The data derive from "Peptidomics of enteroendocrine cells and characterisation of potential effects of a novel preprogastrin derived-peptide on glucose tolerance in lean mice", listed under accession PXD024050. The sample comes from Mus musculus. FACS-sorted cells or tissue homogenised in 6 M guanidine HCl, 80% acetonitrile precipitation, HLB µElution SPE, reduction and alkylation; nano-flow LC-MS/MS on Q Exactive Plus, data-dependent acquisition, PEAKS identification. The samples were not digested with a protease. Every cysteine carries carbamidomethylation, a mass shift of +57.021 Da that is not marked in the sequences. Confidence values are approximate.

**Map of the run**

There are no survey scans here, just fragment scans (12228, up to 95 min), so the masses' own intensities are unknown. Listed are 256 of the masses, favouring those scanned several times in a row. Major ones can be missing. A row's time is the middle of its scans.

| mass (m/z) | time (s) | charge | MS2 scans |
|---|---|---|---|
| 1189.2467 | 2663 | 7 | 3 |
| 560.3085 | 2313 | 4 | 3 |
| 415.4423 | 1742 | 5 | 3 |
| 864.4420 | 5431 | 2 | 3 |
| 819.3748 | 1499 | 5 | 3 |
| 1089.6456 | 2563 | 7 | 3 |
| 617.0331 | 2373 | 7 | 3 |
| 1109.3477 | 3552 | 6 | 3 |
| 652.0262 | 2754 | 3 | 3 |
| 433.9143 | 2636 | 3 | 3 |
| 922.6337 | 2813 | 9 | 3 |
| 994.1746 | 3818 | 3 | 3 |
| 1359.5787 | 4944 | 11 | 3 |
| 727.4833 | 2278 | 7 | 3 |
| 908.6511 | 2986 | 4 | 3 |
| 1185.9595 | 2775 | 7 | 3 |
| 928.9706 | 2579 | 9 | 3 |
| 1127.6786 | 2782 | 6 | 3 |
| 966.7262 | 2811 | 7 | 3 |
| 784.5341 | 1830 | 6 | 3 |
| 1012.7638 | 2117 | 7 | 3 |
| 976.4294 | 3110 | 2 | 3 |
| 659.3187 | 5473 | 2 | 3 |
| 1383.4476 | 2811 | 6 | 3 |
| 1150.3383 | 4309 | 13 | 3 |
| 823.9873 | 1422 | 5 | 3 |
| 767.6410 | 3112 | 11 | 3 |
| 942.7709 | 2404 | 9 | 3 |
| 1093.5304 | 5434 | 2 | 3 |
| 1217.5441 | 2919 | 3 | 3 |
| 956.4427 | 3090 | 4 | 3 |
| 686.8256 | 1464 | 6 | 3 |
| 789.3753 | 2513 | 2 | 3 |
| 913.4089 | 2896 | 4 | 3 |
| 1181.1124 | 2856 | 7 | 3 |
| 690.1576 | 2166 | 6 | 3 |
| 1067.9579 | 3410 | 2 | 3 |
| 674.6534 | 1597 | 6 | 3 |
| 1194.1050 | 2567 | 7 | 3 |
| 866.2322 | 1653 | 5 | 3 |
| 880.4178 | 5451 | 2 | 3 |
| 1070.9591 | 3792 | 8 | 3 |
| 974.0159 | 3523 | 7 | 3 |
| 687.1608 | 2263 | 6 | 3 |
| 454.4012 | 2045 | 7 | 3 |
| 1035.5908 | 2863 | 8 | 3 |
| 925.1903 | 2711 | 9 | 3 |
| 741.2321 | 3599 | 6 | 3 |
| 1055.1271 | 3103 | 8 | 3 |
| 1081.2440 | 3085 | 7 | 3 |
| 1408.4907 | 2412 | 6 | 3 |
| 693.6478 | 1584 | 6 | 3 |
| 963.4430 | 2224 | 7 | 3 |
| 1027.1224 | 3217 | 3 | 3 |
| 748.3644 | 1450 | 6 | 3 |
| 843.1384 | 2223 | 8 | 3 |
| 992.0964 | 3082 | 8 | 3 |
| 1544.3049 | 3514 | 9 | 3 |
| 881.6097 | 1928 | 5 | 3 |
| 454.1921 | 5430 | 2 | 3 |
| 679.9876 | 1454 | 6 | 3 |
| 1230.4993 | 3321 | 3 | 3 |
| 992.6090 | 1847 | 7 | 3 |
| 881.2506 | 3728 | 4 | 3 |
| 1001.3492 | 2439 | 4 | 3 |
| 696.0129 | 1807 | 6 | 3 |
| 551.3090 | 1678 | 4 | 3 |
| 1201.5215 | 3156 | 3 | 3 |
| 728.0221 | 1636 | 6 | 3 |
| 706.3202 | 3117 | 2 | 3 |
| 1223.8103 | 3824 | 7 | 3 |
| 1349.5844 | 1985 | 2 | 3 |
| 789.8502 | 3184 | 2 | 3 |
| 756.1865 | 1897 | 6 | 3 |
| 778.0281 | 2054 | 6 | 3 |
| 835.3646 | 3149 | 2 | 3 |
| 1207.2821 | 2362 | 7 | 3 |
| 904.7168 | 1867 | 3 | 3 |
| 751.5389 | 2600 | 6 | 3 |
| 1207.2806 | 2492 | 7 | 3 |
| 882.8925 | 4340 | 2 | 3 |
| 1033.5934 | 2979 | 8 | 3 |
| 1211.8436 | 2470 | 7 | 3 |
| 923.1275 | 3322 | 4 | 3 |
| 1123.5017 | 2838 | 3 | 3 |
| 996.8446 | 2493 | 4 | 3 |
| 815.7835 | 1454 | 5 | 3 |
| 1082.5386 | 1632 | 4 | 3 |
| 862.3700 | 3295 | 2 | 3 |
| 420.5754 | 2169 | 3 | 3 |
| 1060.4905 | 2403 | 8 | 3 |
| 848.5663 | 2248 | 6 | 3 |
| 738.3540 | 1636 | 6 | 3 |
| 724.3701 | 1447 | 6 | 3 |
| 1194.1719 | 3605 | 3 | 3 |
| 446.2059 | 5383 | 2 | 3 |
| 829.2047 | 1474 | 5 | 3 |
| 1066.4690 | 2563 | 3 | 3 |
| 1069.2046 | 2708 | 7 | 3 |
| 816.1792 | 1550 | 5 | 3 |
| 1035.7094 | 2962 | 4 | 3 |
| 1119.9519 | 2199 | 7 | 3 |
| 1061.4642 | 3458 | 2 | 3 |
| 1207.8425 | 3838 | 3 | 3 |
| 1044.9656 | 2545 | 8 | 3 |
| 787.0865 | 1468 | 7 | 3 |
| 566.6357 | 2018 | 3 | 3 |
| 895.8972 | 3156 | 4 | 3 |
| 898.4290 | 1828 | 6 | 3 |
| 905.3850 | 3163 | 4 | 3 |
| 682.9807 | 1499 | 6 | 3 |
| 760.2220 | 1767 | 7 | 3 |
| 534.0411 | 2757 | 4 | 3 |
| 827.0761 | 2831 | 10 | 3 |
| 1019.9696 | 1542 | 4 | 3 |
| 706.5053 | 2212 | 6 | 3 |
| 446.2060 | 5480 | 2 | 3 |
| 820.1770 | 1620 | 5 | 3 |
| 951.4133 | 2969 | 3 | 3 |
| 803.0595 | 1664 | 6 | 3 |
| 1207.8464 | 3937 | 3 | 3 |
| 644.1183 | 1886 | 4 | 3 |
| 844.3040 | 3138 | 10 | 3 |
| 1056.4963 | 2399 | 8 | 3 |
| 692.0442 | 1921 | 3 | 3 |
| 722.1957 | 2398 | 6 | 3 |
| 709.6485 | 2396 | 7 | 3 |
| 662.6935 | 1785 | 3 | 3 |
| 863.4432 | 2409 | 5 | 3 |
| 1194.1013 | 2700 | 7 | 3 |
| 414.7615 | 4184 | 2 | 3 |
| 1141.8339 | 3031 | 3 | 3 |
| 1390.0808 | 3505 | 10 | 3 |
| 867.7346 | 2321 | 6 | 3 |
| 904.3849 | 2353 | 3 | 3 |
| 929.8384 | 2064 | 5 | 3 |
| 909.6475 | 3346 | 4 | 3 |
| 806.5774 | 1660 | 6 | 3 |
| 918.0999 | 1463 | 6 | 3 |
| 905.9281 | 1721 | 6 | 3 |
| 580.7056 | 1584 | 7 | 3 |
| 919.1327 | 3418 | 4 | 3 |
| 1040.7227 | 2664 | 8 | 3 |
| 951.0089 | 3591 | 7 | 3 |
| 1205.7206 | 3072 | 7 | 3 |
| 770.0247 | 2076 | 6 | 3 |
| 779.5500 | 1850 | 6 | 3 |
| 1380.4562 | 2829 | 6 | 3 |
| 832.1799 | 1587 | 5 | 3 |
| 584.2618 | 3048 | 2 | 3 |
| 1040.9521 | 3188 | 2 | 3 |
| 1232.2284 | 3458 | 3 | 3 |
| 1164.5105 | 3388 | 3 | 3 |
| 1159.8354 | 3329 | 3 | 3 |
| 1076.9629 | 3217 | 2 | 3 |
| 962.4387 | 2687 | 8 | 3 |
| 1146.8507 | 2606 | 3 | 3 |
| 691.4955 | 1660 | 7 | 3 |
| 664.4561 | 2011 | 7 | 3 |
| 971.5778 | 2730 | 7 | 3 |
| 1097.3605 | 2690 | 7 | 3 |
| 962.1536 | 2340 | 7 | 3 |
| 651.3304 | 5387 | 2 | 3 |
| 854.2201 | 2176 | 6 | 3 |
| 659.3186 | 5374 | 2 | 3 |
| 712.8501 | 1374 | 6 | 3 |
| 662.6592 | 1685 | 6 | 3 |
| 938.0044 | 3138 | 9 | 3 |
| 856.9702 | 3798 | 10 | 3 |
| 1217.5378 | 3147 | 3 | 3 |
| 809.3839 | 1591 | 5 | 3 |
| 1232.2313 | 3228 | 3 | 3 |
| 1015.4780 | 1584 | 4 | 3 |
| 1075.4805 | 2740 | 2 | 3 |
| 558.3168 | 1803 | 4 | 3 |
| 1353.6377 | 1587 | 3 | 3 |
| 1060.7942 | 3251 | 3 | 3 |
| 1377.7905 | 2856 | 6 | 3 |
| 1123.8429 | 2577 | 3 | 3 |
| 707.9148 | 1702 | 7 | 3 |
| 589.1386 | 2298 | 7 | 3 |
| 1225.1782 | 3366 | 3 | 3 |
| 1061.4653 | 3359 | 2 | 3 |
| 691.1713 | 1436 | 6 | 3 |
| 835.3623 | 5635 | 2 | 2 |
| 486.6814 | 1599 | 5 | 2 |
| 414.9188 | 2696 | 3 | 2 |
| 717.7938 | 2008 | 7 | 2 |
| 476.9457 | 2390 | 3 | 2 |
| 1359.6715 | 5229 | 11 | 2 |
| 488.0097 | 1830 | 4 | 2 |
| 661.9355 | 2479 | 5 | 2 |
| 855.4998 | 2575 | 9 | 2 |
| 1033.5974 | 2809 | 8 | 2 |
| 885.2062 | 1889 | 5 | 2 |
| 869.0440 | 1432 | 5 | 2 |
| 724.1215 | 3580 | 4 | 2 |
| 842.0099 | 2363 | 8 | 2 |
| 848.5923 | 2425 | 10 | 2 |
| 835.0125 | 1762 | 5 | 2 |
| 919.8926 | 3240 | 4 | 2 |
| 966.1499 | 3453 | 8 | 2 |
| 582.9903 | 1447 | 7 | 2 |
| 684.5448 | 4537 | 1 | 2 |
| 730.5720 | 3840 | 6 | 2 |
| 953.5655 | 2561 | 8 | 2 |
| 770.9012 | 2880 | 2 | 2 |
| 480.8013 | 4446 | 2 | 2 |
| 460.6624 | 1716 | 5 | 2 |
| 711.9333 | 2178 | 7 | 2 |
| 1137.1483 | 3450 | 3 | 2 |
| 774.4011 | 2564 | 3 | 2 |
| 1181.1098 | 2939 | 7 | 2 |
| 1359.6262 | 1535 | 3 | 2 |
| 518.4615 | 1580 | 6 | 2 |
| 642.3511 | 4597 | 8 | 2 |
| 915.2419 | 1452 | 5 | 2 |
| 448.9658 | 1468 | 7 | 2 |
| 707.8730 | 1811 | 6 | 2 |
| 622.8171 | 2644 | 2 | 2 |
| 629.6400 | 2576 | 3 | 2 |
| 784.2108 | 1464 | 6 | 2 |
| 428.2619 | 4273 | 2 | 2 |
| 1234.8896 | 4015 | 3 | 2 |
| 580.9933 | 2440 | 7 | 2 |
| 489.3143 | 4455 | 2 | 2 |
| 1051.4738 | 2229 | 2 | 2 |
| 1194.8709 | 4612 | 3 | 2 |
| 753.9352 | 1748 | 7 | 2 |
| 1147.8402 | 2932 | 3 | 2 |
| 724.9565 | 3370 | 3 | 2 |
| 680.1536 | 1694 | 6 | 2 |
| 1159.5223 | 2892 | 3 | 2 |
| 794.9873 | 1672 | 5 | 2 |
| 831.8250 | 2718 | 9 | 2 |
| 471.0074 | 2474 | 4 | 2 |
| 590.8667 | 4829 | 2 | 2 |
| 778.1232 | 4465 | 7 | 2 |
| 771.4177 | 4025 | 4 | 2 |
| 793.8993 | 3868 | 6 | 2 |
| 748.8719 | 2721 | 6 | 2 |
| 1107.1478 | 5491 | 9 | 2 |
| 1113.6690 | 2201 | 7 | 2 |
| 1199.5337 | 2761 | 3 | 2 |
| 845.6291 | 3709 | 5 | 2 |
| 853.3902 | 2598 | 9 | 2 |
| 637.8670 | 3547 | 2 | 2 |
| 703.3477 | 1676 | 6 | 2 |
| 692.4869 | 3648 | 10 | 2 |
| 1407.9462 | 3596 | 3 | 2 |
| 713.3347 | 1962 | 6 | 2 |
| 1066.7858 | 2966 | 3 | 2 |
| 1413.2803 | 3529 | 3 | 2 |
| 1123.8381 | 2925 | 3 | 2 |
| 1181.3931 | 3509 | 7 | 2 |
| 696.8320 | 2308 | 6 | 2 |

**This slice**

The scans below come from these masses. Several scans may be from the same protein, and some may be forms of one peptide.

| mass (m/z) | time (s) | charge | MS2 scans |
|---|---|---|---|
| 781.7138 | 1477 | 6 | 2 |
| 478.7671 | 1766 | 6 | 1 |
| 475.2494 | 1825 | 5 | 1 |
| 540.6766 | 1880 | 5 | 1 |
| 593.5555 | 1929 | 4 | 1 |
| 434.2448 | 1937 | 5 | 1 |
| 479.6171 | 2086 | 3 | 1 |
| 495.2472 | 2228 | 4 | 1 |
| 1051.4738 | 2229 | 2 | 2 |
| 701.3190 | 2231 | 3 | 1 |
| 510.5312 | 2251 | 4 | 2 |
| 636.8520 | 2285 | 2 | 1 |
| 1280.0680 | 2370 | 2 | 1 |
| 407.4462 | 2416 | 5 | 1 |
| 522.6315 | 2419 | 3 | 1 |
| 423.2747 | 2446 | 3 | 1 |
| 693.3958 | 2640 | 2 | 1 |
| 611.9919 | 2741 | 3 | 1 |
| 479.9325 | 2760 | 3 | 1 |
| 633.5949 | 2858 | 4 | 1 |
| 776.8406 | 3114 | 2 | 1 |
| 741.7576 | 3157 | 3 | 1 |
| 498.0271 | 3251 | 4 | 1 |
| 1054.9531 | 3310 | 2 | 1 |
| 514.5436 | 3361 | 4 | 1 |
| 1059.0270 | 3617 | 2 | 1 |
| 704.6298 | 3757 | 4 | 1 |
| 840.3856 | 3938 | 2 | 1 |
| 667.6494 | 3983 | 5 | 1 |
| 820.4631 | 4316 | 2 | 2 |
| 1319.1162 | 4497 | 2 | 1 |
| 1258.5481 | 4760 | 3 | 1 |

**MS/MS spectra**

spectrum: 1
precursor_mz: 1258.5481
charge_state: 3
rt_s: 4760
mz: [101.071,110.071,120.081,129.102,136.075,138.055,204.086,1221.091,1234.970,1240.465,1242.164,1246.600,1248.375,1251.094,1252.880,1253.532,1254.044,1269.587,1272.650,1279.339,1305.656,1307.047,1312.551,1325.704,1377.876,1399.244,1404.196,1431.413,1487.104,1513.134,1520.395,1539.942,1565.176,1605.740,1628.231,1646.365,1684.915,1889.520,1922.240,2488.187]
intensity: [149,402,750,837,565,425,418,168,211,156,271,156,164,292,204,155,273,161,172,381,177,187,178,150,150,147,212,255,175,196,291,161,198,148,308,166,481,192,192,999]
Marked peaks: no ion series assigned
Candidate: not identified

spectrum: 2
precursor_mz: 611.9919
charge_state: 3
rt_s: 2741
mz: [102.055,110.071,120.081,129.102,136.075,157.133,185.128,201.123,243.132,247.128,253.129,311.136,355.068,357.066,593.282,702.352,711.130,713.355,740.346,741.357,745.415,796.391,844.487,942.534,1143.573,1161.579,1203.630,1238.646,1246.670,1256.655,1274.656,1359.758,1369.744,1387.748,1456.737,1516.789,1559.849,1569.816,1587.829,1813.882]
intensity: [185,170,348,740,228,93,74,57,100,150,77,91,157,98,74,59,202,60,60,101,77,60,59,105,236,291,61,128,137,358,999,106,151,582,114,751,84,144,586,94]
Marked peaks: 247.128 (y2+), 201.123 (b2+), 1161.579 (b12+), 1274.656 (b13+), 1387.748 (b14+), 1516.789 (b15+), 1587.829 (b16+), 1143.573 (b12-H2O+), 1256.655 (b13-H2O+), 1369.744 (b14-H2O+), 1569.816 (b16-H2O+), 1246.670 (a13+), 1359.758 (a14+), 157.133 (int. AL-CO), 185.128 (int. AL), 243.132 (int. LE), 102.055 (immonium E)
Candidate: VTRKDGSASGTTLLEALD (confidence 0.90)
Protein: Elongation factor 1-alpha 1 (Eef1a1, P10126)

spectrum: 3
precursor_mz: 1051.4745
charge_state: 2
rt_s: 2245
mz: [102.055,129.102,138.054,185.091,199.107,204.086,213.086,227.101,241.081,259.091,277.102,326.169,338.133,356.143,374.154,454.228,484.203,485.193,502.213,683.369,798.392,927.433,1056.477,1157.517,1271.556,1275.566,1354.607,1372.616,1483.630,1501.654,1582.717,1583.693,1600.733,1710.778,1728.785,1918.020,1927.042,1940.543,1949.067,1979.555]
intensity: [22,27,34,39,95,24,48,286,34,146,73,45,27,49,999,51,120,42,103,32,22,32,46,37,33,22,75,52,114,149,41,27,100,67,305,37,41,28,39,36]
Marked peaks: 277.102 (y2+), 374.154 (y3+), 502.213 (y4+), 213.086 (b2+), 326.169 (b3+), 454.228 (b4+), 683.369 (b6+), 798.392 (b7+), 927.433 (b8+), 1056.477 (b9+), 1157.517 (b10+), 1372.616 (b12+), 1501.654 (b13+), 1600.733 (b14+), 1728.785 (b15+), 259.091 (y2-H2O+), 356.143 (y3-H2O+), 484.203 (y4-H2O+), 1354.607 (b12-H2O+), 1582.717 (b14-H2O+), 1583.693 (b14-NH3+), 1710.778 (b15-H2O+), 185.091 (a2+), 199.107 (int. PE-CO), 227.101 (int. PE), 102.055 (immonium E)
Candidate: DPIQKTDEETNTEVQPEE (confidence 0.99)
Protein: Defensin, alpha, 40 (Defa40, L7N231)

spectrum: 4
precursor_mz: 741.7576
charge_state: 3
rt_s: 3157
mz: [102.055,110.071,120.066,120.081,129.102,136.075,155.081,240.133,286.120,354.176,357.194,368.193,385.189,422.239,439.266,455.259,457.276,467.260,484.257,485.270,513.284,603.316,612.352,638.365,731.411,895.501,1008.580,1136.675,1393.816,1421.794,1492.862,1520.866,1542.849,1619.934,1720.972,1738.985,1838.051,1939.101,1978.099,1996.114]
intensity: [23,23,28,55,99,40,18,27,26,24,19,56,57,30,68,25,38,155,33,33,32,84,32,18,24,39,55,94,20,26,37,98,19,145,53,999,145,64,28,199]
Marked peaks: 120.066 (y1+), 603.316 (y6+), 731.411 (y7+), 1542.849 (y15+), 1738.985 (y17+), 1838.051 (y18+), 1939.101 (y19+), 1996.114 (y20+), 485.270 (b6+), 1492.862 (b16+), 102.055 (y1-H2O+), 1720.972 (y17-H2O+), 1978.099 (y20-H2O+), 368.193 (b5-H2O+), 467.260 (b6-H2O+), 457.276 (a6+), 155.081 (int. PG), 286.120 (int. PGM), 385.189 (int. PGMV), 484.257 (int. PGMVV), 638.365 (int. PVGRVE)
Candidate: GGIGTVPVGRVETGVLKPGMVVT (confidence 0.90)
Protein: Elongation factor 1-alpha 1 (Eef1a1, P10126)

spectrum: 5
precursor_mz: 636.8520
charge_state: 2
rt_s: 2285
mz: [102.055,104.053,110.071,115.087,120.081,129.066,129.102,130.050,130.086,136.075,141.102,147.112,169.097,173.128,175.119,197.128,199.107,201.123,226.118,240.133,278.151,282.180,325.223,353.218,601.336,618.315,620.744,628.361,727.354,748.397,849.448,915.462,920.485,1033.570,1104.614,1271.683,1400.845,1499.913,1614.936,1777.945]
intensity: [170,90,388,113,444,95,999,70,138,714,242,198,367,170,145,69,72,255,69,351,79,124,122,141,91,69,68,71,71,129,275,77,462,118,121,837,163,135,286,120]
Marked peaks: 147.112 (y1+), 278.151 (y2+), 748.397 (y7+), 849.448 (y8+), 920.485 (y9+), 1033.570 (y10+), 1104.614 (y11+), 601.336 (y12++), 169.097 (b2+), 240.133 (b3+), 353.218 (b4+), 129.102 (y1-H2O+), 130.086 (y1-NH3+), 141.102 (a2+), 325.223 (a4+), 282.180 (int. PAL), 104.053 (immonium M)
Candidate: APALATGNTVVMK (confidence 0.99)
Protein: Aldehyde dehydrogenase X, mitochondrial (Aldh1b1, Q9CZS1)

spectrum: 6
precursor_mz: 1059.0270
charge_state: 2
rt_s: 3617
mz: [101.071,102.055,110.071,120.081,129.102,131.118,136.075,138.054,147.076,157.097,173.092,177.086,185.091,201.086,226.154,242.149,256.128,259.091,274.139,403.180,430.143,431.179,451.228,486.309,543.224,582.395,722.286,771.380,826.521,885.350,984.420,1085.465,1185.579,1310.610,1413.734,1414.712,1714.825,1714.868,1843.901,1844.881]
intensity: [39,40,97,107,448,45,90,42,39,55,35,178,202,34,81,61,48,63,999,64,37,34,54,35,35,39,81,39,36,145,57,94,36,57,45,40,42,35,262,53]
Marked peaks: 177.086 (y2+), 274.139 (y3+), 403.180 (y4+), 486.309 (b4+), 826.521 (b8+), 1413.734 (b13+), 1714.868 (b16+), 1843.901 (b17+), 256.128 (y3-H2O+), 157.097 (int. PS-CO), 173.092 (int. TA), 185.091 (int. PS), 201.086 (int. AE), 259.091 (int. EE), 431.179 (int. TAEE), 102.055 (immonium E)
Candidate: MIKLGLGIDEDEVTAEEPSA (confidence 0.90)
Protein: Heat shock protein HSP 90-beta (Hsp90ab1, P11499)

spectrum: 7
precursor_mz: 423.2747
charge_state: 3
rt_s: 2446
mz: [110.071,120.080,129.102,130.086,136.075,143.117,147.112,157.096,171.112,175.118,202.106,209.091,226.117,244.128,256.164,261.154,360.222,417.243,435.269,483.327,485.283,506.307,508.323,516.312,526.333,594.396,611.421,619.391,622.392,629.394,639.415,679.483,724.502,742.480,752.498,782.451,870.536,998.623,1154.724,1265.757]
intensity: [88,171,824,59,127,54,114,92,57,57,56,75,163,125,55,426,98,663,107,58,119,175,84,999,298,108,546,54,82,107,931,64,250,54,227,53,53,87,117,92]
Marked peaks: 147.112 (y1+), 261.154 (y2+), 360.222 (y3+), 417.243 (y4+), 516.312 (y5+), 629.394 (y6+), 742.480 (y7+), 870.536 (y8+), 998.623 (y9+), 1154.724 (y11+), 171.112 (b2+), 526.333 (b5+), 639.415 (b6+), 752.498 (b7+), 129.102 (y1-H2O+), 130.086 (y1-NH3+), 244.128 (y2-NH3+), 508.323 (b5-H2O+), 622.392 (b6-NH3+), 143.117 (a2+), 611.421 (a6+), 724.502 (a7+), 157.096 (int. GV), 256.164 (int. VGV), 483.327 (int. KQLI)
Candidate: LGVKQLIVGVNK (confidence 0.99)
Protein: Elongation factor 1-alpha 1 (Eef1a1, P10126) (or a close relative)

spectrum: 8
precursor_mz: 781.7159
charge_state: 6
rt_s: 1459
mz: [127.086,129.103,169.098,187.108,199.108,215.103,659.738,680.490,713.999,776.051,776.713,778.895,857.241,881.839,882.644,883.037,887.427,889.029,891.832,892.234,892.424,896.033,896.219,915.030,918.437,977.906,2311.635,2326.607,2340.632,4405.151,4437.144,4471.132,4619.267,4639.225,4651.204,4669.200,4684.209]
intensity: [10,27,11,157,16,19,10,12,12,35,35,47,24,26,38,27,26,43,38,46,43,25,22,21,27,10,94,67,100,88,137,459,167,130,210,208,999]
Marked peaks: no ion series assigned
Candidate: no reliable match

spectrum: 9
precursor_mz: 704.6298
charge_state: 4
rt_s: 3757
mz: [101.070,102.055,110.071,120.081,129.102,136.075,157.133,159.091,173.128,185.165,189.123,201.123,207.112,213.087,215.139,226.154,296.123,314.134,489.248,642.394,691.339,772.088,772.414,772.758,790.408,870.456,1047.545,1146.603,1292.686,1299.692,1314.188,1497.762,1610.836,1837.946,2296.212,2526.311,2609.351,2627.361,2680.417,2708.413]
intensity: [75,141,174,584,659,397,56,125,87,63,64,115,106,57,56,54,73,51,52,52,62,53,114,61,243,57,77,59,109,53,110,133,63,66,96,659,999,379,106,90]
Marked peaks: 189.123 (y2+), 691.339 (b5+), 790.408 (b6+), 1047.545 (b8+), 1146.603 (b9+), 1497.762 (b12+), 1610.836 (b13+), 772.088 (b19+++), 2526.311 (b21+), 2627.361 (b22+), 1314.188 (b22++), 2296.212 (b19-H2O+), 2609.351 (b22-H2O+), 2708.413 (b23-H2O+), 173.128 (int. TV-CO), 201.123 (int. TV), 213.087 (int. PD), 296.123 (int. PDT-H2O), 314.134 (int. PDT), 102.055 (immonium E), 136.075 (immonium Y)
Candidate: RYEEIVKEVSTYIKKIGYNPDTVA (confidence 0.90)
Protein: Elongation factor 1-alpha 1 (Eef1a1, P10126)

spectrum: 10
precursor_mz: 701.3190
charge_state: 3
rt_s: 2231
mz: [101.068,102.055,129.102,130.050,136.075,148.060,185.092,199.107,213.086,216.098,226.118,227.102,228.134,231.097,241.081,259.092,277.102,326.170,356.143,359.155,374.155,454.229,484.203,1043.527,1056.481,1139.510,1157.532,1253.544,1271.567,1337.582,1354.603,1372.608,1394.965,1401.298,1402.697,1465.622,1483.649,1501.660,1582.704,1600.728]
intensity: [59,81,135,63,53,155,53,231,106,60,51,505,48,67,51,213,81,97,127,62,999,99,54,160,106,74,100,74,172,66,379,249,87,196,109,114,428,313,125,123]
Same neutral mass as scan 3, at another charge and at about the same time. Recurring here: scan 3's b4+, b9+, b10+, b12+, b13+, b14+, y2+ and y3+.
Marked peaks: 148.060 (y1+), 277.102 (y2+), 374.155 (y3+), 213.086 (b2+), 326.170 (b3+), 454.229 (b4+), 1056.481 (b9+), 1157.532 (b10+), 1271.567 (b11+), 1372.608 (b12+), 1501.660 (b13+), 1600.728 (b14+), 130.050 (y1-H2O+), 259.092 (y2-H2O+), 356.143 (y3-H2O+), 484.203 (y4-H2O+), 1139.510 (b10-H2O+), 1354.603 (b12-H2O+), 1483.649 (b13-H2O+), 1582.704 (b14-H2O+), 185.092 (a2+), 199.107 (int. PE-CO), 216.098 (int. TN), 226.118 (int. QP), 227.102 (int. PE), 228.134 (int. VQ), 231.097 (int. ET), 102.055 (immonium E)
Candidate: DPIQKTDEETNTEVQPEE (confidence 0.99)
Protein: Defensin, alpha, 40 (Defa40, L7N231)

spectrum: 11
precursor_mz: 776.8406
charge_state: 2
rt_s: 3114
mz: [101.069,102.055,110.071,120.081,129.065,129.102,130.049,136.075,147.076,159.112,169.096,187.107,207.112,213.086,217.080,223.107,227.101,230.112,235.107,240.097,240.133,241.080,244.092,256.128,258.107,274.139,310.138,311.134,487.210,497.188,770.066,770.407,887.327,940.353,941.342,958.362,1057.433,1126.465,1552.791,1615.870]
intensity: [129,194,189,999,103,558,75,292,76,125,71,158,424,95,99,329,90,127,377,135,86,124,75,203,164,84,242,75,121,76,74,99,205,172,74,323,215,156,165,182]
Marked peaks: 223.107 (y2+), 310.138 (y3+), 258.107 (b2+), 887.327 (b8+), 958.362 (b9+), 1057.433 (b10+), 240.097 (b2-H2O+), 241.080 (b2-NH3+), 311.134 (b3-H2O+), 497.188 (b5-H2O+), 940.353 (b9-H2O+), 941.342 (b9-NH3+), 1126.465 (b11-H2O+), 102.055 (a1+), 230.112 (a2+), 129.065 (int. AG), 159.112 (int. VS-CO), 169.096 (int. VS-H2O), 187.107 (int. VS), 207.112 (int. SF-CO), 235.107 (int. SF), 244.092 (int. DQ), 256.128 (int. SVS-H2O), 274.139 (int. SVS), 101.069 (immonium Q), 120.081 (immonium F)
Candidate: EQAGEEDQAVSVSFG (confidence 0.90)
Protein: Uncharacterized protein (Q8C1P0)

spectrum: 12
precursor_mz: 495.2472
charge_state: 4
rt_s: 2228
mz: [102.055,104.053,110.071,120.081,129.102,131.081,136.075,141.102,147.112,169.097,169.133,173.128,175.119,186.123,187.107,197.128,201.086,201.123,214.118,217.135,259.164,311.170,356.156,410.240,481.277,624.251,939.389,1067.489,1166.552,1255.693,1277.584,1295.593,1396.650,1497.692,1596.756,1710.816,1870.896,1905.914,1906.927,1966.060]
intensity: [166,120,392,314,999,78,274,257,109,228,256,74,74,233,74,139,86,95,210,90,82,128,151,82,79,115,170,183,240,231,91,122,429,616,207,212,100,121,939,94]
Marked peaks: 356.156 (y3+), 624.251 (y5+), 939.389 (y8+), 1067.489 (y9+), 1166.552 (y10+), 1295.593 (y11+), 1396.650 (y12+), 1497.692 (y13+), 1596.756 (y14+), 1710.816 (y15+), 1906.927 (y17+), 169.097 (b2+), 481.277 (b5+), 201.086 (y2-H2O+), 1277.584 (y11-H2O+), 1870.896 (b17-H2O+), 141.102 (a2+), 169.133 (int. PV-CO), 173.128 (int. VT-CO), 186.123 (int. VN-CO), 187.107 (int. SV), 197.128 (int. PV), 201.123 (int. VT), 214.118 (int. VN), 311.170 (int. PVN), 410.240 (int. PVNV), 102.055 (immonium E), 104.053 (immonium M), 110.071 (immonium H)
Candidate: APVNVTTEVKSVEMHHEA (confidence 0.99)
Protein: Elongation factor 1-alpha 1 (Eef1a1, P10126)

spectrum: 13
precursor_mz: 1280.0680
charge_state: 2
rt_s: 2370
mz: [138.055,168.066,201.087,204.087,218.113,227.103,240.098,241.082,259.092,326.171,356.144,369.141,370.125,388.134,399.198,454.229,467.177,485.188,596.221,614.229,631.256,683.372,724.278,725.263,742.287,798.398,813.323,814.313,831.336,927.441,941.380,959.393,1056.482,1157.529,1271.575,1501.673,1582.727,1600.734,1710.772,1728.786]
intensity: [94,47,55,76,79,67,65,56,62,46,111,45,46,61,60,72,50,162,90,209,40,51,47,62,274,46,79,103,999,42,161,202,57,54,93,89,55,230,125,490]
Relative to scan 10, the neutral mass is about 457.19 Da heavier. The peaks in common include scan 10's b3+, b4+, b9+, b10+, b11+, b13+ and b14+. Shifted by that mass: scan 10's y3+ to 831.336 (y7+ here).
Marked peaks: 218.113 (y2+), 831.336 (y7+), 959.393 (y8+), 326.171 (b3+), 454.229 (b4+), 683.372 (b6+), 798.398 (b7+), 927.441 (b8+), 1056.482 (b9+), 1157.529 (b10+), 1271.575 (b11+), 1501.673 (b13+), 1600.734 (b14+), 1728.786 (b15+), 201.087 (y2-NH3+), 813.323 (y7-H2O+), 814.313 (y7-NH3+), 941.380 (y8-H2O+), 1582.727 (b14-H2O+), 1710.772 (b15-H2O+), 227.103 (int. PE), 241.082 (int. EE-H2O), 259.092 (int. EE), 356.144 (int. PEE), 370.125 (int. EEE-H2O), 388.134 (int. EEE), 485.188 (int. PEEE), 614.229 (int. PEEEE), 742.287 (int. PEEEEQ)
Candidate: DPIQKTDEETNTEVQPEEEEQA (confidence 0.99)
Protein: Defensin, alpha, 40 (Defa40, L7N231)

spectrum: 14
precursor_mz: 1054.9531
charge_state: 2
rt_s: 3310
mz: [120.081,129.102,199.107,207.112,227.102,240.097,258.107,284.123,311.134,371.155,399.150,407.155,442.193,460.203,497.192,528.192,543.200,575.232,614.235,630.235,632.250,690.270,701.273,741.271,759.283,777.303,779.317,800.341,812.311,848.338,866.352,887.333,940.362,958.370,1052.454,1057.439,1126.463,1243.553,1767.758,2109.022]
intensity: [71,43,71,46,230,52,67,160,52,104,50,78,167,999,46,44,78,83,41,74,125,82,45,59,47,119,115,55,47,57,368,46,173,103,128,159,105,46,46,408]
Against scan 11, the neutral mass is about 556.22 Da heavier. Shared peaks include that scan's b2+, b8+, b9+ and b10+. Moved by the same mass: that scan's y2+ to 779.317 (y8+ here), y3+ to 866.352 (y9+ here).
Marked peaks: 460.203 (y5+), 575.232 (y6+), 632.250 (y7+), 779.317 (y8+), 866.352 (y9+), 1052.454 (y11+), 258.107 (b2+), 759.283 (b7+), 887.333 (b8+), 958.370 (b9+), 1057.439 (b10+), 1243.553 (b12+), 442.193 (y5-H2O+), 614.235 (y7-H2O+), 848.338 (y9-H2O+), 240.097 (b2-H2O+), 311.134 (b3-H2O+), 497.192 (b5-H2O+), 741.271 (b7-H2O+), 940.362 (b9-H2O+), 1126.463 (b11-H2O+), 199.107 (int. PE-CO), 227.102 (int. PE), 284.123 (int. PEG), 371.155 (int. PEGS), 399.150 (int. GDPE), 407.155 (int. SFGD), 120.081 (immonium F)
Candidate: EQAGEEDQAVSVSFGDPEGSA (confidence 0.98)
Protein: Uncharacterized protein (Q8C1P0)

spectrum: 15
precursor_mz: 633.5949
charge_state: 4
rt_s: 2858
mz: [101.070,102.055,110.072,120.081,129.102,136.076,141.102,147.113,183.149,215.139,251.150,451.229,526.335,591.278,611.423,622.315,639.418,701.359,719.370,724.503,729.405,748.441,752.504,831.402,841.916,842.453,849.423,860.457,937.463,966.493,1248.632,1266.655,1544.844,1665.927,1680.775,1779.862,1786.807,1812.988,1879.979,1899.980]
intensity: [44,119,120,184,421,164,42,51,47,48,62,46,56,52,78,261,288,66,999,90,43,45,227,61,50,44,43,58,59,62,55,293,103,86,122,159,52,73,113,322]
Against scan 7, the neutral mass is about 1263.55 Da heavier. Recurring here: scan 7's b5+, b6+, b7+ and y1+. Moved by the same mass: scan 7's y4+ to 1680.775 (y15+ here), y5+ to 1779.862 (y16+ here).
Marked peaks: 147.113 (y1+), 622.315 (y5+), 719.370 (y6+), 1680.775 (y15+), 1779.862 (y16+), 526.335 (b5+), 639.418 (b6+), 752.504 (b7+), 748.441 (b14++), 1812.988 (b17+), 129.102 (y1-H2O+), 701.359 (y6-H2O+), 1665.927 (b16-H2O+), 611.423 (a6+), 724.503 (a7+), 101.070 (immonium Q), 102.055 (immonium E), 136.076 (immonium Y)
Candidate: LGVKQLIVGVNKMDSTEPPYSQK (confidence 0.90)
Protein: Elongation factor 1-alpha 1 (Eef1a1, P10126)

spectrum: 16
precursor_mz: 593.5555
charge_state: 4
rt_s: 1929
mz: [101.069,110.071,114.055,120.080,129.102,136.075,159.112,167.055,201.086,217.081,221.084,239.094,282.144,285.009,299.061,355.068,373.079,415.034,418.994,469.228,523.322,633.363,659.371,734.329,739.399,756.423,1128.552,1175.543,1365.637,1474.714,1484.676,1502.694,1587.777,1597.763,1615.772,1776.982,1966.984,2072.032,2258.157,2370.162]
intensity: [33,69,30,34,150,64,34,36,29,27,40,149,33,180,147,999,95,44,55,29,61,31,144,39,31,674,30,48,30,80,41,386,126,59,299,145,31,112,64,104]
Marked peaks: 659.371 (y6+), 756.423 (y7+), 2072.032 (y19+), 2258.157 (y21+), 114.055 (b1+), 201.086 (b2+), 1365.637 (b13+), 1502.694 (b14+), 1615.772 (b15+), 217.081 (y2-NH3+), 739.399 (y7-NH3+), 282.144 (b3-H2O+), 1484.676 (b14-H2O+), 1597.763 (b15-H2O+), 1587.777 (a15+), 523.322 (int. PPLSK), 110.071 (immonium H)
Candidate: [+42.0106]-ASVSTHGNQEKSPHLPPLSKQS (confidence 0.90)
Protein: OCIA domain-containing protein 2 (Ociad2, Q9D8W7)

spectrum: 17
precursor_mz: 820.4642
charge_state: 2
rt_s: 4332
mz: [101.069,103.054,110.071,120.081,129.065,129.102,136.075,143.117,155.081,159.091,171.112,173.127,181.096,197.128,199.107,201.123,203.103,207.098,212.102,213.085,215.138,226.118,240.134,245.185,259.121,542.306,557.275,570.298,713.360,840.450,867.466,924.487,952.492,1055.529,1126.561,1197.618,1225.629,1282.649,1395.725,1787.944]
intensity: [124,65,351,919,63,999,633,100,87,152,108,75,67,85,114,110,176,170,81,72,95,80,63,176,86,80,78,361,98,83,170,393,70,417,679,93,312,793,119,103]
Marked peaks: 245.185 (y2+), 570.298 (b5+), 867.466 (b8+), 924.487 (b9+), 1055.529 (b10+), 1126.561 (b11+), 1225.629 (b12+), 1282.649 (b13+), 1395.725 (b14+), 542.306 (a5+), 557.275 (int. PTVGMA), 101.069 (immonium Q)
Candidate: RQDGIPTVGMAVGILL (confidence 0.99)
Protein: Cadherin-17 (Cdh17, Q9R100)

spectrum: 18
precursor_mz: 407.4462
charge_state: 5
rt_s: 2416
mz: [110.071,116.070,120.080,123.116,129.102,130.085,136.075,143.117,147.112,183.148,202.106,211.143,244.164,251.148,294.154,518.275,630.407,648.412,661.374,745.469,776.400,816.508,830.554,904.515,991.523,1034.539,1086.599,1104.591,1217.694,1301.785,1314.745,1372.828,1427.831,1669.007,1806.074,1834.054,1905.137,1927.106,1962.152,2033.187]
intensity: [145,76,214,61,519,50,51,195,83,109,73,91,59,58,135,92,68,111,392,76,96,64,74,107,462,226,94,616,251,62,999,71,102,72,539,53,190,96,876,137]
Marked peaks: 147.112 (y1+), 244.164 (y2+), 661.374 (y5+), 776.400 (y6+), 991.523 (y8+), 1217.694 (y10+), 1314.745 (y11+), 1427.831 (y12+), 1669.007 (y14+), 1806.074 (y15+), 1905.137 (y16+), 1962.152 (y17+), 816.508 (b8+), 1372.828 (b13+), 129.102 (y1-H2O+), 130.085 (y1-NH3+), 1086.599 (y9-H2O+), 2033.187 (precursor+), 183.148 (int. LP-CO), 211.143 (int. LP), 251.148 (int. HI), 294.154 (int. GVH), 110.071 (immonium H), 120.080 (immonium F)
Candidate: AGVHIKLPLLSKDNRFPK (confidence 0.99)
Protein: Creatine kinase U-type, mitochondrial (Ckmt1, P30275)

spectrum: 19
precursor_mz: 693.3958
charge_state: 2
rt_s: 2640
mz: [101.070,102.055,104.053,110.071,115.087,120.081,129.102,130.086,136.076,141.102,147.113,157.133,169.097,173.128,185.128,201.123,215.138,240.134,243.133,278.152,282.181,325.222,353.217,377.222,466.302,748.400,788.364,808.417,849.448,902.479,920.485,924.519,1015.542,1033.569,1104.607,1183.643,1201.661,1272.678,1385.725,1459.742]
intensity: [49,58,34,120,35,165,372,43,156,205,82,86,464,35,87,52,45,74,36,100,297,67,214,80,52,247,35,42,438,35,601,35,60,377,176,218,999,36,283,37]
Compared with scan 5, the neutral mass is about 113.09 Da heavier. Recurring here: scan 5's y1+, y2+, y7+, y8+, y9+, y10+ and y11+. Moved by the same mass: that scan's b2+ to 282.181 (b3+ here), b3+ to 353.217 (b4+ here), b4+ to 466.302 (b5+ here).
Marked peaks: 147.113 (y1+), 278.152 (y2+), 377.222 (y3+), 748.400 (y7+), 849.448 (y8+), 920.485 (y9+), 1033.569 (y10+), 1104.607 (y11+), 1201.661 (y12+), 185.128 (b2+), 282.181 (b3+), 353.217 (b4+), 466.302 (b5+), 129.102 (y1-H2O+), 130.086 (y1-NH3+), 902.479 (y9-H2O+), 1183.643 (y12-H2O+), 157.133 (a2+), 325.222 (a4+), 141.102 (int. AP-CO), 169.097 (int. AP), 173.128 (int. TV-CO), 201.123 (int. TV), 240.134 (int. APA), 104.053 (immonium M)
Candidate: LAPALATGNTVVMK (confidence 0.99)
Protein: Aldehyde dehydrogenase X, mitochondrial (Aldh1b1, Q9CZS1)

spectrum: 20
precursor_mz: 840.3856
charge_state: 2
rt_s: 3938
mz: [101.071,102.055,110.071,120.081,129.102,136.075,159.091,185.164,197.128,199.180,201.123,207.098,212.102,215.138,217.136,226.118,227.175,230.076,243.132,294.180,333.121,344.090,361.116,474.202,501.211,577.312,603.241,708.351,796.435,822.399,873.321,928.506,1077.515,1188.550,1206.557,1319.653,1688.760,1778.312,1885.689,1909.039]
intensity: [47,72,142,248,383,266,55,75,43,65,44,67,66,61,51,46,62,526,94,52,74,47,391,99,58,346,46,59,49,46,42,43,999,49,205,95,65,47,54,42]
Marked peaks: 294.180 (y2+), 577.312 (y4+), 708.351 (y5+), 822.399 (y6+), 1077.515 (y9+), 1206.557 (y10+), 1319.653 (y11+), 230.076 (b2+), 361.116 (b3+), 474.202 (b4+), 603.241 (b5+), 129.102 (y1-H2O+), 1188.550 (y10-H2O+), 344.090 (b3-NH3+), 333.121 (a3+), 215.138 (int. LE-CO), 243.132 (int. LE), 501.211 (int. PSANM), 102.055 (immonium E), 120.081 (immonium F), 159.091 (immonium W)
Candidate: DNMLEPSANMPWFK (confidence 0.99)
Protein: Elongation factor 1-alpha 1 (Eef1a1, P10126)

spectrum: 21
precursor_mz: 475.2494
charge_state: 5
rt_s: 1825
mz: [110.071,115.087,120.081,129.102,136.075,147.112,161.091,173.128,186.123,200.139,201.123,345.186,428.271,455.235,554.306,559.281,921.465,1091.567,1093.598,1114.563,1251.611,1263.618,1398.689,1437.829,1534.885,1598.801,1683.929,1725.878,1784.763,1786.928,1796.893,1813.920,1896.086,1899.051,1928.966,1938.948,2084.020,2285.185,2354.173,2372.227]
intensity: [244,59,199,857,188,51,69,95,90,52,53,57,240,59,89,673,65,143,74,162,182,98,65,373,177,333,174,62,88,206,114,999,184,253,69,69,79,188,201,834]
Marked peaks: 161.091 (y2+), 1114.563 (y10+), 1251.611 (y11+), 1398.689 (y12+), 1598.801 (y14+), 1813.920 (y16+), 1928.966 (y17+), 2285.185 (y20+), 345.186 (b3+), 559.281 (b5+), 2084.020 (b18+), 1796.893 (y16-NH3+), 1938.948 (b16-NH3+), 173.128 (int. TV-CO), 186.123 (int. GK), 200.139 (int. KA), 201.123 (int. TV), 110.071 (immonium H), 120.081 (immonium F), 136.075 (immonium Y)
Candidate: SRTVDSKSLFHYRQYSAGKAA (confidence 0.99)
Protein: Carbamoyl-phosphate synthase [ammonia], mitochondrial (Cps1, Q8C196)

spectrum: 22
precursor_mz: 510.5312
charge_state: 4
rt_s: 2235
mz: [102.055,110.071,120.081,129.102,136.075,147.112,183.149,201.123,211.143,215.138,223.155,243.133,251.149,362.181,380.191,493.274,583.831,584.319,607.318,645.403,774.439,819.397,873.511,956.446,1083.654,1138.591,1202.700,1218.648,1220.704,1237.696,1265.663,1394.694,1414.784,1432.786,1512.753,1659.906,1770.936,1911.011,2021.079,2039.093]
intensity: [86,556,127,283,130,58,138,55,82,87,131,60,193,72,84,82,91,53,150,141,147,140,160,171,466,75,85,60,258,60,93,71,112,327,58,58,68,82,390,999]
Marked peaks: 147.112 (y1+), 645.403 (y5+), 774.439 (y6+), 873.511 (y7+), 1083.654 (y9+), 1220.704 (y10+), 1432.786 (y12+), 1659.906 (y14+), 251.149 (b2+), 380.191 (b3+), 493.274 (b4+), 607.318 (b5+), 819.397 (b7+), 956.446 (b8+), 1265.663 (b11+), 1394.694 (b12+), 129.102 (y1-H2O+), 1202.700 (y10-H2O+), 1414.784 (y12-H2O+), 1770.936 (y15-H2O+), 362.181 (b3-H2O+), 223.155 (a2+), 2039.093 (precursor+), 183.149 (int. PI-CO), 211.143 (int. PI), 215.138 (int. TL), 243.133 (int. LE), 102.055 (immonium E), 110.071 (immonium H)
Candidate: HLEINPDHPIVETLRQK (confidence 0.99)
Protein: Heat shock protein HSP 90-beta (Hsp90ab1, P11499)

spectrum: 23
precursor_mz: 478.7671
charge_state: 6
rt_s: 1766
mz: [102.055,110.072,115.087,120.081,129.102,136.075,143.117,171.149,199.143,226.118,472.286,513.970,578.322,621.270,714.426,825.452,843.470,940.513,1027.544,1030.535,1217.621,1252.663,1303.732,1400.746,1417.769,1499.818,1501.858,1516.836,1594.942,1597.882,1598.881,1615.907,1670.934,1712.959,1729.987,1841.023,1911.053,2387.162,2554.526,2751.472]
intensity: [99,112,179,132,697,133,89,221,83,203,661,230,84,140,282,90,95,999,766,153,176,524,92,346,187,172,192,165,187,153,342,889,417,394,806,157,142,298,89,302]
Marked peaks: 472.286 (y4+), 714.426 (y6+), 843.470 (y7+), 940.513 (y8+), 1027.544 (y9+), 1252.663 (y11+), 199.143 (b2+), 1501.858 (b12+), 1615.907 (b13+), 1712.959 (b14+), 1841.023 (b15+), 1303.732 (b22++), 825.452 (y7-H2O+), 2751.472 (y23-NH3+), 1597.882 (b13-H2O+), 1598.881 (b13-NH3+), 1911.053 (b16-NH3+), 171.149 (a2+), 226.118 (int. PQ), 102.055 (immonium E), 120.081 (immonium F)
Candidate: VVFIRMRKDKVENPQSPENKPLRS (confidence 0.90)
Protein: Cadherin-17 (Cdh17, Q9R100)

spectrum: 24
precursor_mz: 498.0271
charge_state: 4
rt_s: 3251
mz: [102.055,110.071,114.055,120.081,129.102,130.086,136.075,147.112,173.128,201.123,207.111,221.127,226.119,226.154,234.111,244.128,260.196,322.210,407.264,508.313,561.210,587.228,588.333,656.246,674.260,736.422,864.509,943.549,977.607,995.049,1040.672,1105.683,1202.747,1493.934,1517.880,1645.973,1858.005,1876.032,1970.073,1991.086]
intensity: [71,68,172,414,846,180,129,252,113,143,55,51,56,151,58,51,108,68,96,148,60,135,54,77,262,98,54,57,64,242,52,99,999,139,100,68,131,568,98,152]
Marked peaks: 147.112 (y1+), 260.196 (y2+), 407.264 (y3+), 508.313 (y4+), 736.422 (y6+), 864.509 (y7+), 977.607 (y8+), 1105.683 (y9+), 1202.747 (y10+), 1517.880 (y13+), 1645.973 (y14+), 1876.032 (y16+), 114.055 (b1+), 587.228 (b5+), 674.260 (b6+), 129.102 (y1-H2O+), 130.086 (y1-NH3+), 656.246 (b6-H2O+), 995.049 (precursor++), 173.128 (int. SL-CO), 201.123 (int. SL), 226.154 (int. PK), 244.128 (int. DK), 120.081 (immonium F)
Candidate: [+42.0106]-ADDKDSLPKLKDLTFLK (confidence 0.99)
Protein: Predicted gene, 58354 (Gm58354, A0AAQ4VMW9)

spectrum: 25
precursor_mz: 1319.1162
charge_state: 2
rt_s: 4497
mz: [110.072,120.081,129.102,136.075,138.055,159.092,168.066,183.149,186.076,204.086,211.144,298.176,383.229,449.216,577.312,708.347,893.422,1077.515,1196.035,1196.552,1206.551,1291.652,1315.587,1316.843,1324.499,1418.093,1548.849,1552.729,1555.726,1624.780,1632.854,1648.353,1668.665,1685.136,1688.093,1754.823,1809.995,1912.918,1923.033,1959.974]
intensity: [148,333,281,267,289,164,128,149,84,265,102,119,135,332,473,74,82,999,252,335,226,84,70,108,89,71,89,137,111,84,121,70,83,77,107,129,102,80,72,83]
Against scan 20, the neutral mass is about 957.46 Da heavier. Shared peaks include scan 20's y4+, y5+, y9+ and y10+.
Marked peaks: 577.312 (y4+), 708.347 (y5+), 893.422 (y7+), 1077.515 (y9+), 1206.551 (y10+), 1196.035 (y21++), 129.102 (y1-H2O+), 298.176 (int. PIS), 120.081 (immonium F), 159.092 (immonium W)
Candidate: FVPISGWNGDNMLEPSANMPWFK (confidence 0.90)
Protein: Elongation factor 1-alpha 1 (Eef1a1, P10126)

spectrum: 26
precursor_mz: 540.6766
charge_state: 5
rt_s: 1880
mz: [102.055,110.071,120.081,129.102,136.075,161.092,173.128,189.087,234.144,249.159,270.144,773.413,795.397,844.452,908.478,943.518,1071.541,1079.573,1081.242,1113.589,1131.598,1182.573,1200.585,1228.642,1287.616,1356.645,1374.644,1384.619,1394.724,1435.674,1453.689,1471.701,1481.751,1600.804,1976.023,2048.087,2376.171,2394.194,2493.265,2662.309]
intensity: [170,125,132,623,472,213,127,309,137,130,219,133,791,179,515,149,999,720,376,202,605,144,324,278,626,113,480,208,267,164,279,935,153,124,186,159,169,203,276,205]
Marked peaks: 234.144 (y2+), 795.397 (y6+), 908.478 (y7+), 1071.541 (y8+), 1200.585 (y9+), 1287.616 (y10+), 1374.644 (y11+), 1471.701 (y12+), 189.087 (b2+), 1131.598 (b11+), 1228.642 (b12+), 129.102 (y1-H2O+), 1182.573 (y9-H2O+), 1356.645 (y11-H2O+), 1453.689 (y12-H2O+), 2394.194 (y21-H2O+), 2493.265 (y22-H2O+), 270.144 (b3-H2O+), 1113.589 (b11-H2O+), 1394.724 (b14-H2O+), 1481.751 (b15-H2O+), 161.092 (a2+), 102.055 (immonium E), 120.081 (immonium F), 136.075 (immonium Y)
Candidate: TSVATKKTEQGPPSSEYIFERESK (confidence 0.90)
Protein: Ornithine aminotransferase, mitochondrial (Oat, P29758)

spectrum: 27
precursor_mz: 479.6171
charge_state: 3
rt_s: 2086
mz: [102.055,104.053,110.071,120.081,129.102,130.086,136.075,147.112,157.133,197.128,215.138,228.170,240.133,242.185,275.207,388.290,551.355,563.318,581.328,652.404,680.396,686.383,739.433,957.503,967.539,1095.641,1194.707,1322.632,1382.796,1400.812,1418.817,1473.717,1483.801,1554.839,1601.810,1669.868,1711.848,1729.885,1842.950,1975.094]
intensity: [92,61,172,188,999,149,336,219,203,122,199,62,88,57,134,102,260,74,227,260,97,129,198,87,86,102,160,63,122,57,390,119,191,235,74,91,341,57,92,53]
Marked peaks: 147.112 (y1+), 275.207 (y2+), 388.290 (y3+), 551.355 (y4+), 652.404 (y5+), 739.433 (y6+), 967.539 (y8+), 1095.641 (y9+), 1194.707 (y10+), 129.102 (y1-H2O+), 130.086 (y1-NH3+), 581.328 (b5-H2O+), 680.396 (b6-H2O+), 102.055 (a1+), 215.138 (a2+), 136.075 (immonium Y)
Candidate: EIVKEVSTYIKK (confidence 0.99)
Protein: Elongation factor 1-alpha 1 (Eef1a1, P10126)

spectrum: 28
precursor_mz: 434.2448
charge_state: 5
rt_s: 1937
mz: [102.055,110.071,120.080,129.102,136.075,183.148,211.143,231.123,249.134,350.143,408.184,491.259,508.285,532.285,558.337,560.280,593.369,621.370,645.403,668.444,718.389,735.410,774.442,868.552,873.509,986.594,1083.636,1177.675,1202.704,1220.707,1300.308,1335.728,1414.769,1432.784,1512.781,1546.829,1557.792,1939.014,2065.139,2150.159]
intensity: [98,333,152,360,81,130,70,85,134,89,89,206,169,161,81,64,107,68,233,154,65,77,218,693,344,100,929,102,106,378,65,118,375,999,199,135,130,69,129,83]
Relative to scan 22, this peptide measures about 128.09 Da heavier. The peaks in common include scan 22's y5+, y6+, y7+, y9+, y10+ and y12+. Shifted by that mass: scan 22's b3+ to 508.285 (b4+ here), b4+ to 621.370 (b5+ here), b5+ to 735.410 (b6+ here).
Marked peaks: 645.403 (y5+), 774.442 (y6+), 873.509 (y7+), 986.594 (y8+), 1083.636 (y9+), 1220.707 (y10+), 1335.728 (y11+), 1432.784 (y12+), 1546.829 (y13+), 508.285 (b4+), 621.370 (b5+), 735.410 (b6+), 129.102 (y1-H2O+), 1202.704 (y10-H2O+), 1414.769 (y12-H2O+), 249.134 (b2-NH3+), 491.259 (b4-NH3+), 718.389 (b6-NH3+), 183.148 (int. PI-CO), 211.143 (int. PI), 350.143 (int. PDH), 560.280 (int. PDHPI), 102.055 (immonium E), 110.071 (immonium H)
Candidate: KHLEINPDHPIVETLRQK (confidence 0.99)
Protein: Heat shock protein HSP 90-beta (Hsp90ab1, P11499)

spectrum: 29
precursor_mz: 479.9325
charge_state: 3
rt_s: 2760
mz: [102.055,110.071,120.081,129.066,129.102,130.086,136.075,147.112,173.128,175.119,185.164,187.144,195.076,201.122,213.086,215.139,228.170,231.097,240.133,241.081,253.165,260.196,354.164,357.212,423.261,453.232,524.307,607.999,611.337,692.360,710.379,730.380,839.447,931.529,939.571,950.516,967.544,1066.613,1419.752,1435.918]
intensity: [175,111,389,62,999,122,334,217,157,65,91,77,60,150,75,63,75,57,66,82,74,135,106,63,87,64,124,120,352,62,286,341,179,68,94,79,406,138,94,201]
Marked peaks: 147.112 (y1+), 260.196 (y2+), 423.261 (y3+), 524.307 (y4+), 611.337 (y5+), 839.447 (y7+), 967.544 (y8+), 1066.613 (y9+), 129.102 (y1-H2O+), 130.086 (y1-NH3+), 950.516 (y8-NH3+), 241.081 (b2-H2O+), 354.164 (b3-H2O+), 453.232 (b4-H2O+), 102.055 (a1+), 231.097 (a2+), 228.170 (int. VK), 357.212 (int. VKE), 136.075 (immonium Y)
Candidate: EEIVKEVSTYIK (confidence 0.99)
Protein: Elongation factor 1-alpha 1 (Eef1a1, P10126)

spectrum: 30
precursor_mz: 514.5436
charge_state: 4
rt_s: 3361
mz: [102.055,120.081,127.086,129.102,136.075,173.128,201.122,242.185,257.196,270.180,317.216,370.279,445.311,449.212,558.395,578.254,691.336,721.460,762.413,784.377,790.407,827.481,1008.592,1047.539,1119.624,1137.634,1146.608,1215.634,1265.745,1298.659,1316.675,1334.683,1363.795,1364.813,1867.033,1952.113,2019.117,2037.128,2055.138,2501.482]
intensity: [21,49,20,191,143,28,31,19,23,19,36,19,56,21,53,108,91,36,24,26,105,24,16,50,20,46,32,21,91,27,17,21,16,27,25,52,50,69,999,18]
Compared with scan 9, this peptide measures about 760.34 Da lighter. The peaks in common include scan 9's b5+, b6+, b8+ and b9+. Shifted by that mass: that scan's b22+ to 1867.033 (b15+ here).
Marked peaks: 317.216 (y3+), 445.311 (y4+), 558.395 (y5+), 721.460 (y6+), 1008.592 (y9+), 1137.634 (y10+), 1265.745 (y11+), 1364.813 (y12+), 449.212 (b3+), 578.254 (b4+), 691.336 (b5+), 790.407 (b6+), 1047.539 (b8+), 1146.608 (b9+), 1334.683 (b11+), 1867.033 (b15+), 1119.624 (y10-H2O+), 1215.634 (b10-H2O+), 1316.675 (b11-H2O+), 762.413 (a6+), 2055.138 (precursor+), 370.279 (int. IKK), 102.055 (immonium E), 136.075 (immonium Y)
Candidate: RYEEIVKEVSTYIKKIG (confidence 0.99)
Protein: Elongation factor 1-alpha 1 (Eef1a1, P10126)

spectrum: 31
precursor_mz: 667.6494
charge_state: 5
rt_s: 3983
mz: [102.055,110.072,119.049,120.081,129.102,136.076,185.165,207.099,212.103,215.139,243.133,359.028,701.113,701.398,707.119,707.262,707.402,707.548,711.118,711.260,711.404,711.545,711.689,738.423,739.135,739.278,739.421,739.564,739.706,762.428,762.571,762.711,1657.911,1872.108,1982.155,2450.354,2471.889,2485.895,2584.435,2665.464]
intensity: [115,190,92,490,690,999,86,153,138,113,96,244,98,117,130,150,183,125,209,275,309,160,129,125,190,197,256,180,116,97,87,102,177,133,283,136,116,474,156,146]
Marked peaks: no ion series assigned
Candidate: no confident match

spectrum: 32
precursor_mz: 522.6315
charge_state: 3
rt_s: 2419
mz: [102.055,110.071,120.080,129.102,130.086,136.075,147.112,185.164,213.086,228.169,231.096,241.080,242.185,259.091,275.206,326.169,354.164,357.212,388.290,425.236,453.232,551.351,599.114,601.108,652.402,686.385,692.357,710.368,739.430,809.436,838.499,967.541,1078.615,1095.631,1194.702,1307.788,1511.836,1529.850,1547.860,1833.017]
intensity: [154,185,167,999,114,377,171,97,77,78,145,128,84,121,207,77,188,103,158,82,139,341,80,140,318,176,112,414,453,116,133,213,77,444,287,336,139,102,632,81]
Relative to scan 29, the neutral mass is about 128.10 Da heavier. Recurring here: that scan's y1+. Moved by the same mass: that scan's y2+ to 388.290 (y3+ here), y3+ to 551.351 (y4+ here), y4+ to 652.402 (y5+ here), y5+ to 739.430 (y6+ here), y7+ to 967.541 (y8+ here).
Marked peaks: 147.112 (y1+), 275.206 (y2+), 388.290 (y3+), 551.351 (y4+), 652.402 (y5+), 739.430 (y6+), 838.499 (y7+), 967.541 (y8+), 1095.631 (y9+), 1194.702 (y10+), 1307.788 (y11+), 259.091 (b2+), 129.102 (y1-H2O+), 130.086 (y1-NH3+), 1078.615 (y9-NH3+), 241.080 (b2-H2O+), 354.164 (b3-H2O+), 453.232 (b4-H2O+), 710.368 (b6-H2O+), 809.436 (b7-H2O+), 102.055 (a1+), 231.096 (a2+), 228.169 (int. VK), 242.185 (int. IK), 357.212 (int. VKE), 136.075 (immonium Y)
Candidate: EEIVKEVSTYIKK (confidence 0.99)
Protein: Elongation factor 1-alpha 1 (Eef1a1, P10126)

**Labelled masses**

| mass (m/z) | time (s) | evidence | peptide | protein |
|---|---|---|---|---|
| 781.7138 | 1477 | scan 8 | unknown | - |
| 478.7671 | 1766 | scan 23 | VVFIRMRKDKVENPQSPENKPLRS | Cdh17 |
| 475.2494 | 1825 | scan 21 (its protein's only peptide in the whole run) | SRTVDSKSLFHYRQYSAGKAA | Cps1 (rests on one peptide) |
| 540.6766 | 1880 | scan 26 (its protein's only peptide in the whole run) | TSVATKKTEQGPPSSEYIFERESK | Oat (rests on one peptide) |
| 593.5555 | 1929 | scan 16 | [+42.0106]-ASVSTHGNQEKSPHLPPLSKQS | Ociad2 |
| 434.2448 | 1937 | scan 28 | KHLEINPDHPIVETLRQK | Hsp90ab1 |
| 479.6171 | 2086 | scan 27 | EIVKEVSTYIKK | Eef1a1 |
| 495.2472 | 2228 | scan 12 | APVNVTTEVKSVEMHHEA | Eef1a1 |
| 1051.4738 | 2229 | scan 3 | DPIQKTDEETNTEVQPEE | Defa40 |
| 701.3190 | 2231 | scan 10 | DPIQKTDEETNTEVQPEE | Defa40 |
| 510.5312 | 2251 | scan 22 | HLEINPDHPIVETLRQK | Hsp90ab1 |
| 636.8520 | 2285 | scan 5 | APALATGNTVVMK | Aldh1b1 |
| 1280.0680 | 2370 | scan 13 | DPIQKTDEETNTEVQPEEEEQA | Defa40 |
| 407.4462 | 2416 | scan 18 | AGVHIKLPLLSKDNRFPK | Ckmt1 |
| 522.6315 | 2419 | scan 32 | EEIVKEVSTYIKK | Eef1a1 |
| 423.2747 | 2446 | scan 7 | LGVKQLIVGVNK | Eef1a1 (or a close relative) |
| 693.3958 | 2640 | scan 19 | LAPALATGNTVVMK | Aldh1b1 |
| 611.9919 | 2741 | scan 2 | VTRKDGSASGTTLLEALD | Eef1a1 |
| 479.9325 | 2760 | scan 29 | EEIVKEVSTYIK | Eef1a1 |
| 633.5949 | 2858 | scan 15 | LGVKQLIVGVNKMDSTEPPYSQK | Eef1a1 |
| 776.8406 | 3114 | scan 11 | EQAGEEDQAVSVSFG | Uncharacterized protein (Q8C1P0) |
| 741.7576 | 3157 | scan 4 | GGIGTVPVGRVETGVLKPGMVVT | Eef1a1 |
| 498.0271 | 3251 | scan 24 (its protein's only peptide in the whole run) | [+42.0106]-ADDKDSLPKLKDLTFLK | Predicted gene, 58354 (A0AAQ4VMW9) (rests on one peptide) |
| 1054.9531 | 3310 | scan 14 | EQAGEEDQAVSVSFGDPEGSA | Uncharacterized protein (Q8C1P0) |
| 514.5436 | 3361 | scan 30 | RYEEIVKEVSTYIKKIG | Eef1a1 |
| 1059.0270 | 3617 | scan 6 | MIKLGLGIDEDEVTAEEPSA | Hsp90ab1 |
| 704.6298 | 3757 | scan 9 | RYEEIVKEVSTYIKKIGYNPDTVA | Eef1a1 |
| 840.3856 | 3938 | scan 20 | DNMLEPSANMPWFK | Eef1a1 |
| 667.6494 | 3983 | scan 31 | unknown | - |
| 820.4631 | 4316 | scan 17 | RQDGIPTVGMAVGILL | Cdh17 |
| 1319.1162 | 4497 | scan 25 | FVPISGWNGDNMLEPSANMPWFK | Eef1a1 |
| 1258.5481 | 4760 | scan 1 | unknown | - |

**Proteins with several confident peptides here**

- Scans 2, 4, 7, 9, 12, 15, 20, 25, 27, 29, 30 and 32: 12 peptides of Elongation factor 1-alpha 1 (Eef1a1, P10126). These scans cover residues 143-212, 216-233, 257-279 and 281-298 of its 462 residues. 1 of the peptides could also come from a close relative.
- Scans 3, 10 and 13: 2 peptides of Defensin, alpha, 40 (Defa40, L7N231). These scans cover residues 20-41 of its 93 residues.
- Scans 5 and 19: 2 peptides of Aldehyde dehydrogenase X, mitochondrial (Aldh1b1, Q9CZS1). These scans cover residues 198-211 of its 519 residues.
- Scans 6, 22 and 28: 3 peptides of Heat shock protein HSP 90-beta (Hsp90ab1, P11499). These scans cover residues 624-641 and 683-702 of its 724 residues.
- Scans 11 and 14: 2 peptides of Uncharacterized protein (Q8C1P0). These scans cover residues 33-53 of its 95 residues.
- Scans 17 and 23: 2 peptides of Cadherin-17 (Cdh17, Q9R100). These scans cover residues 777-792 and 804-827 of its 827 residues.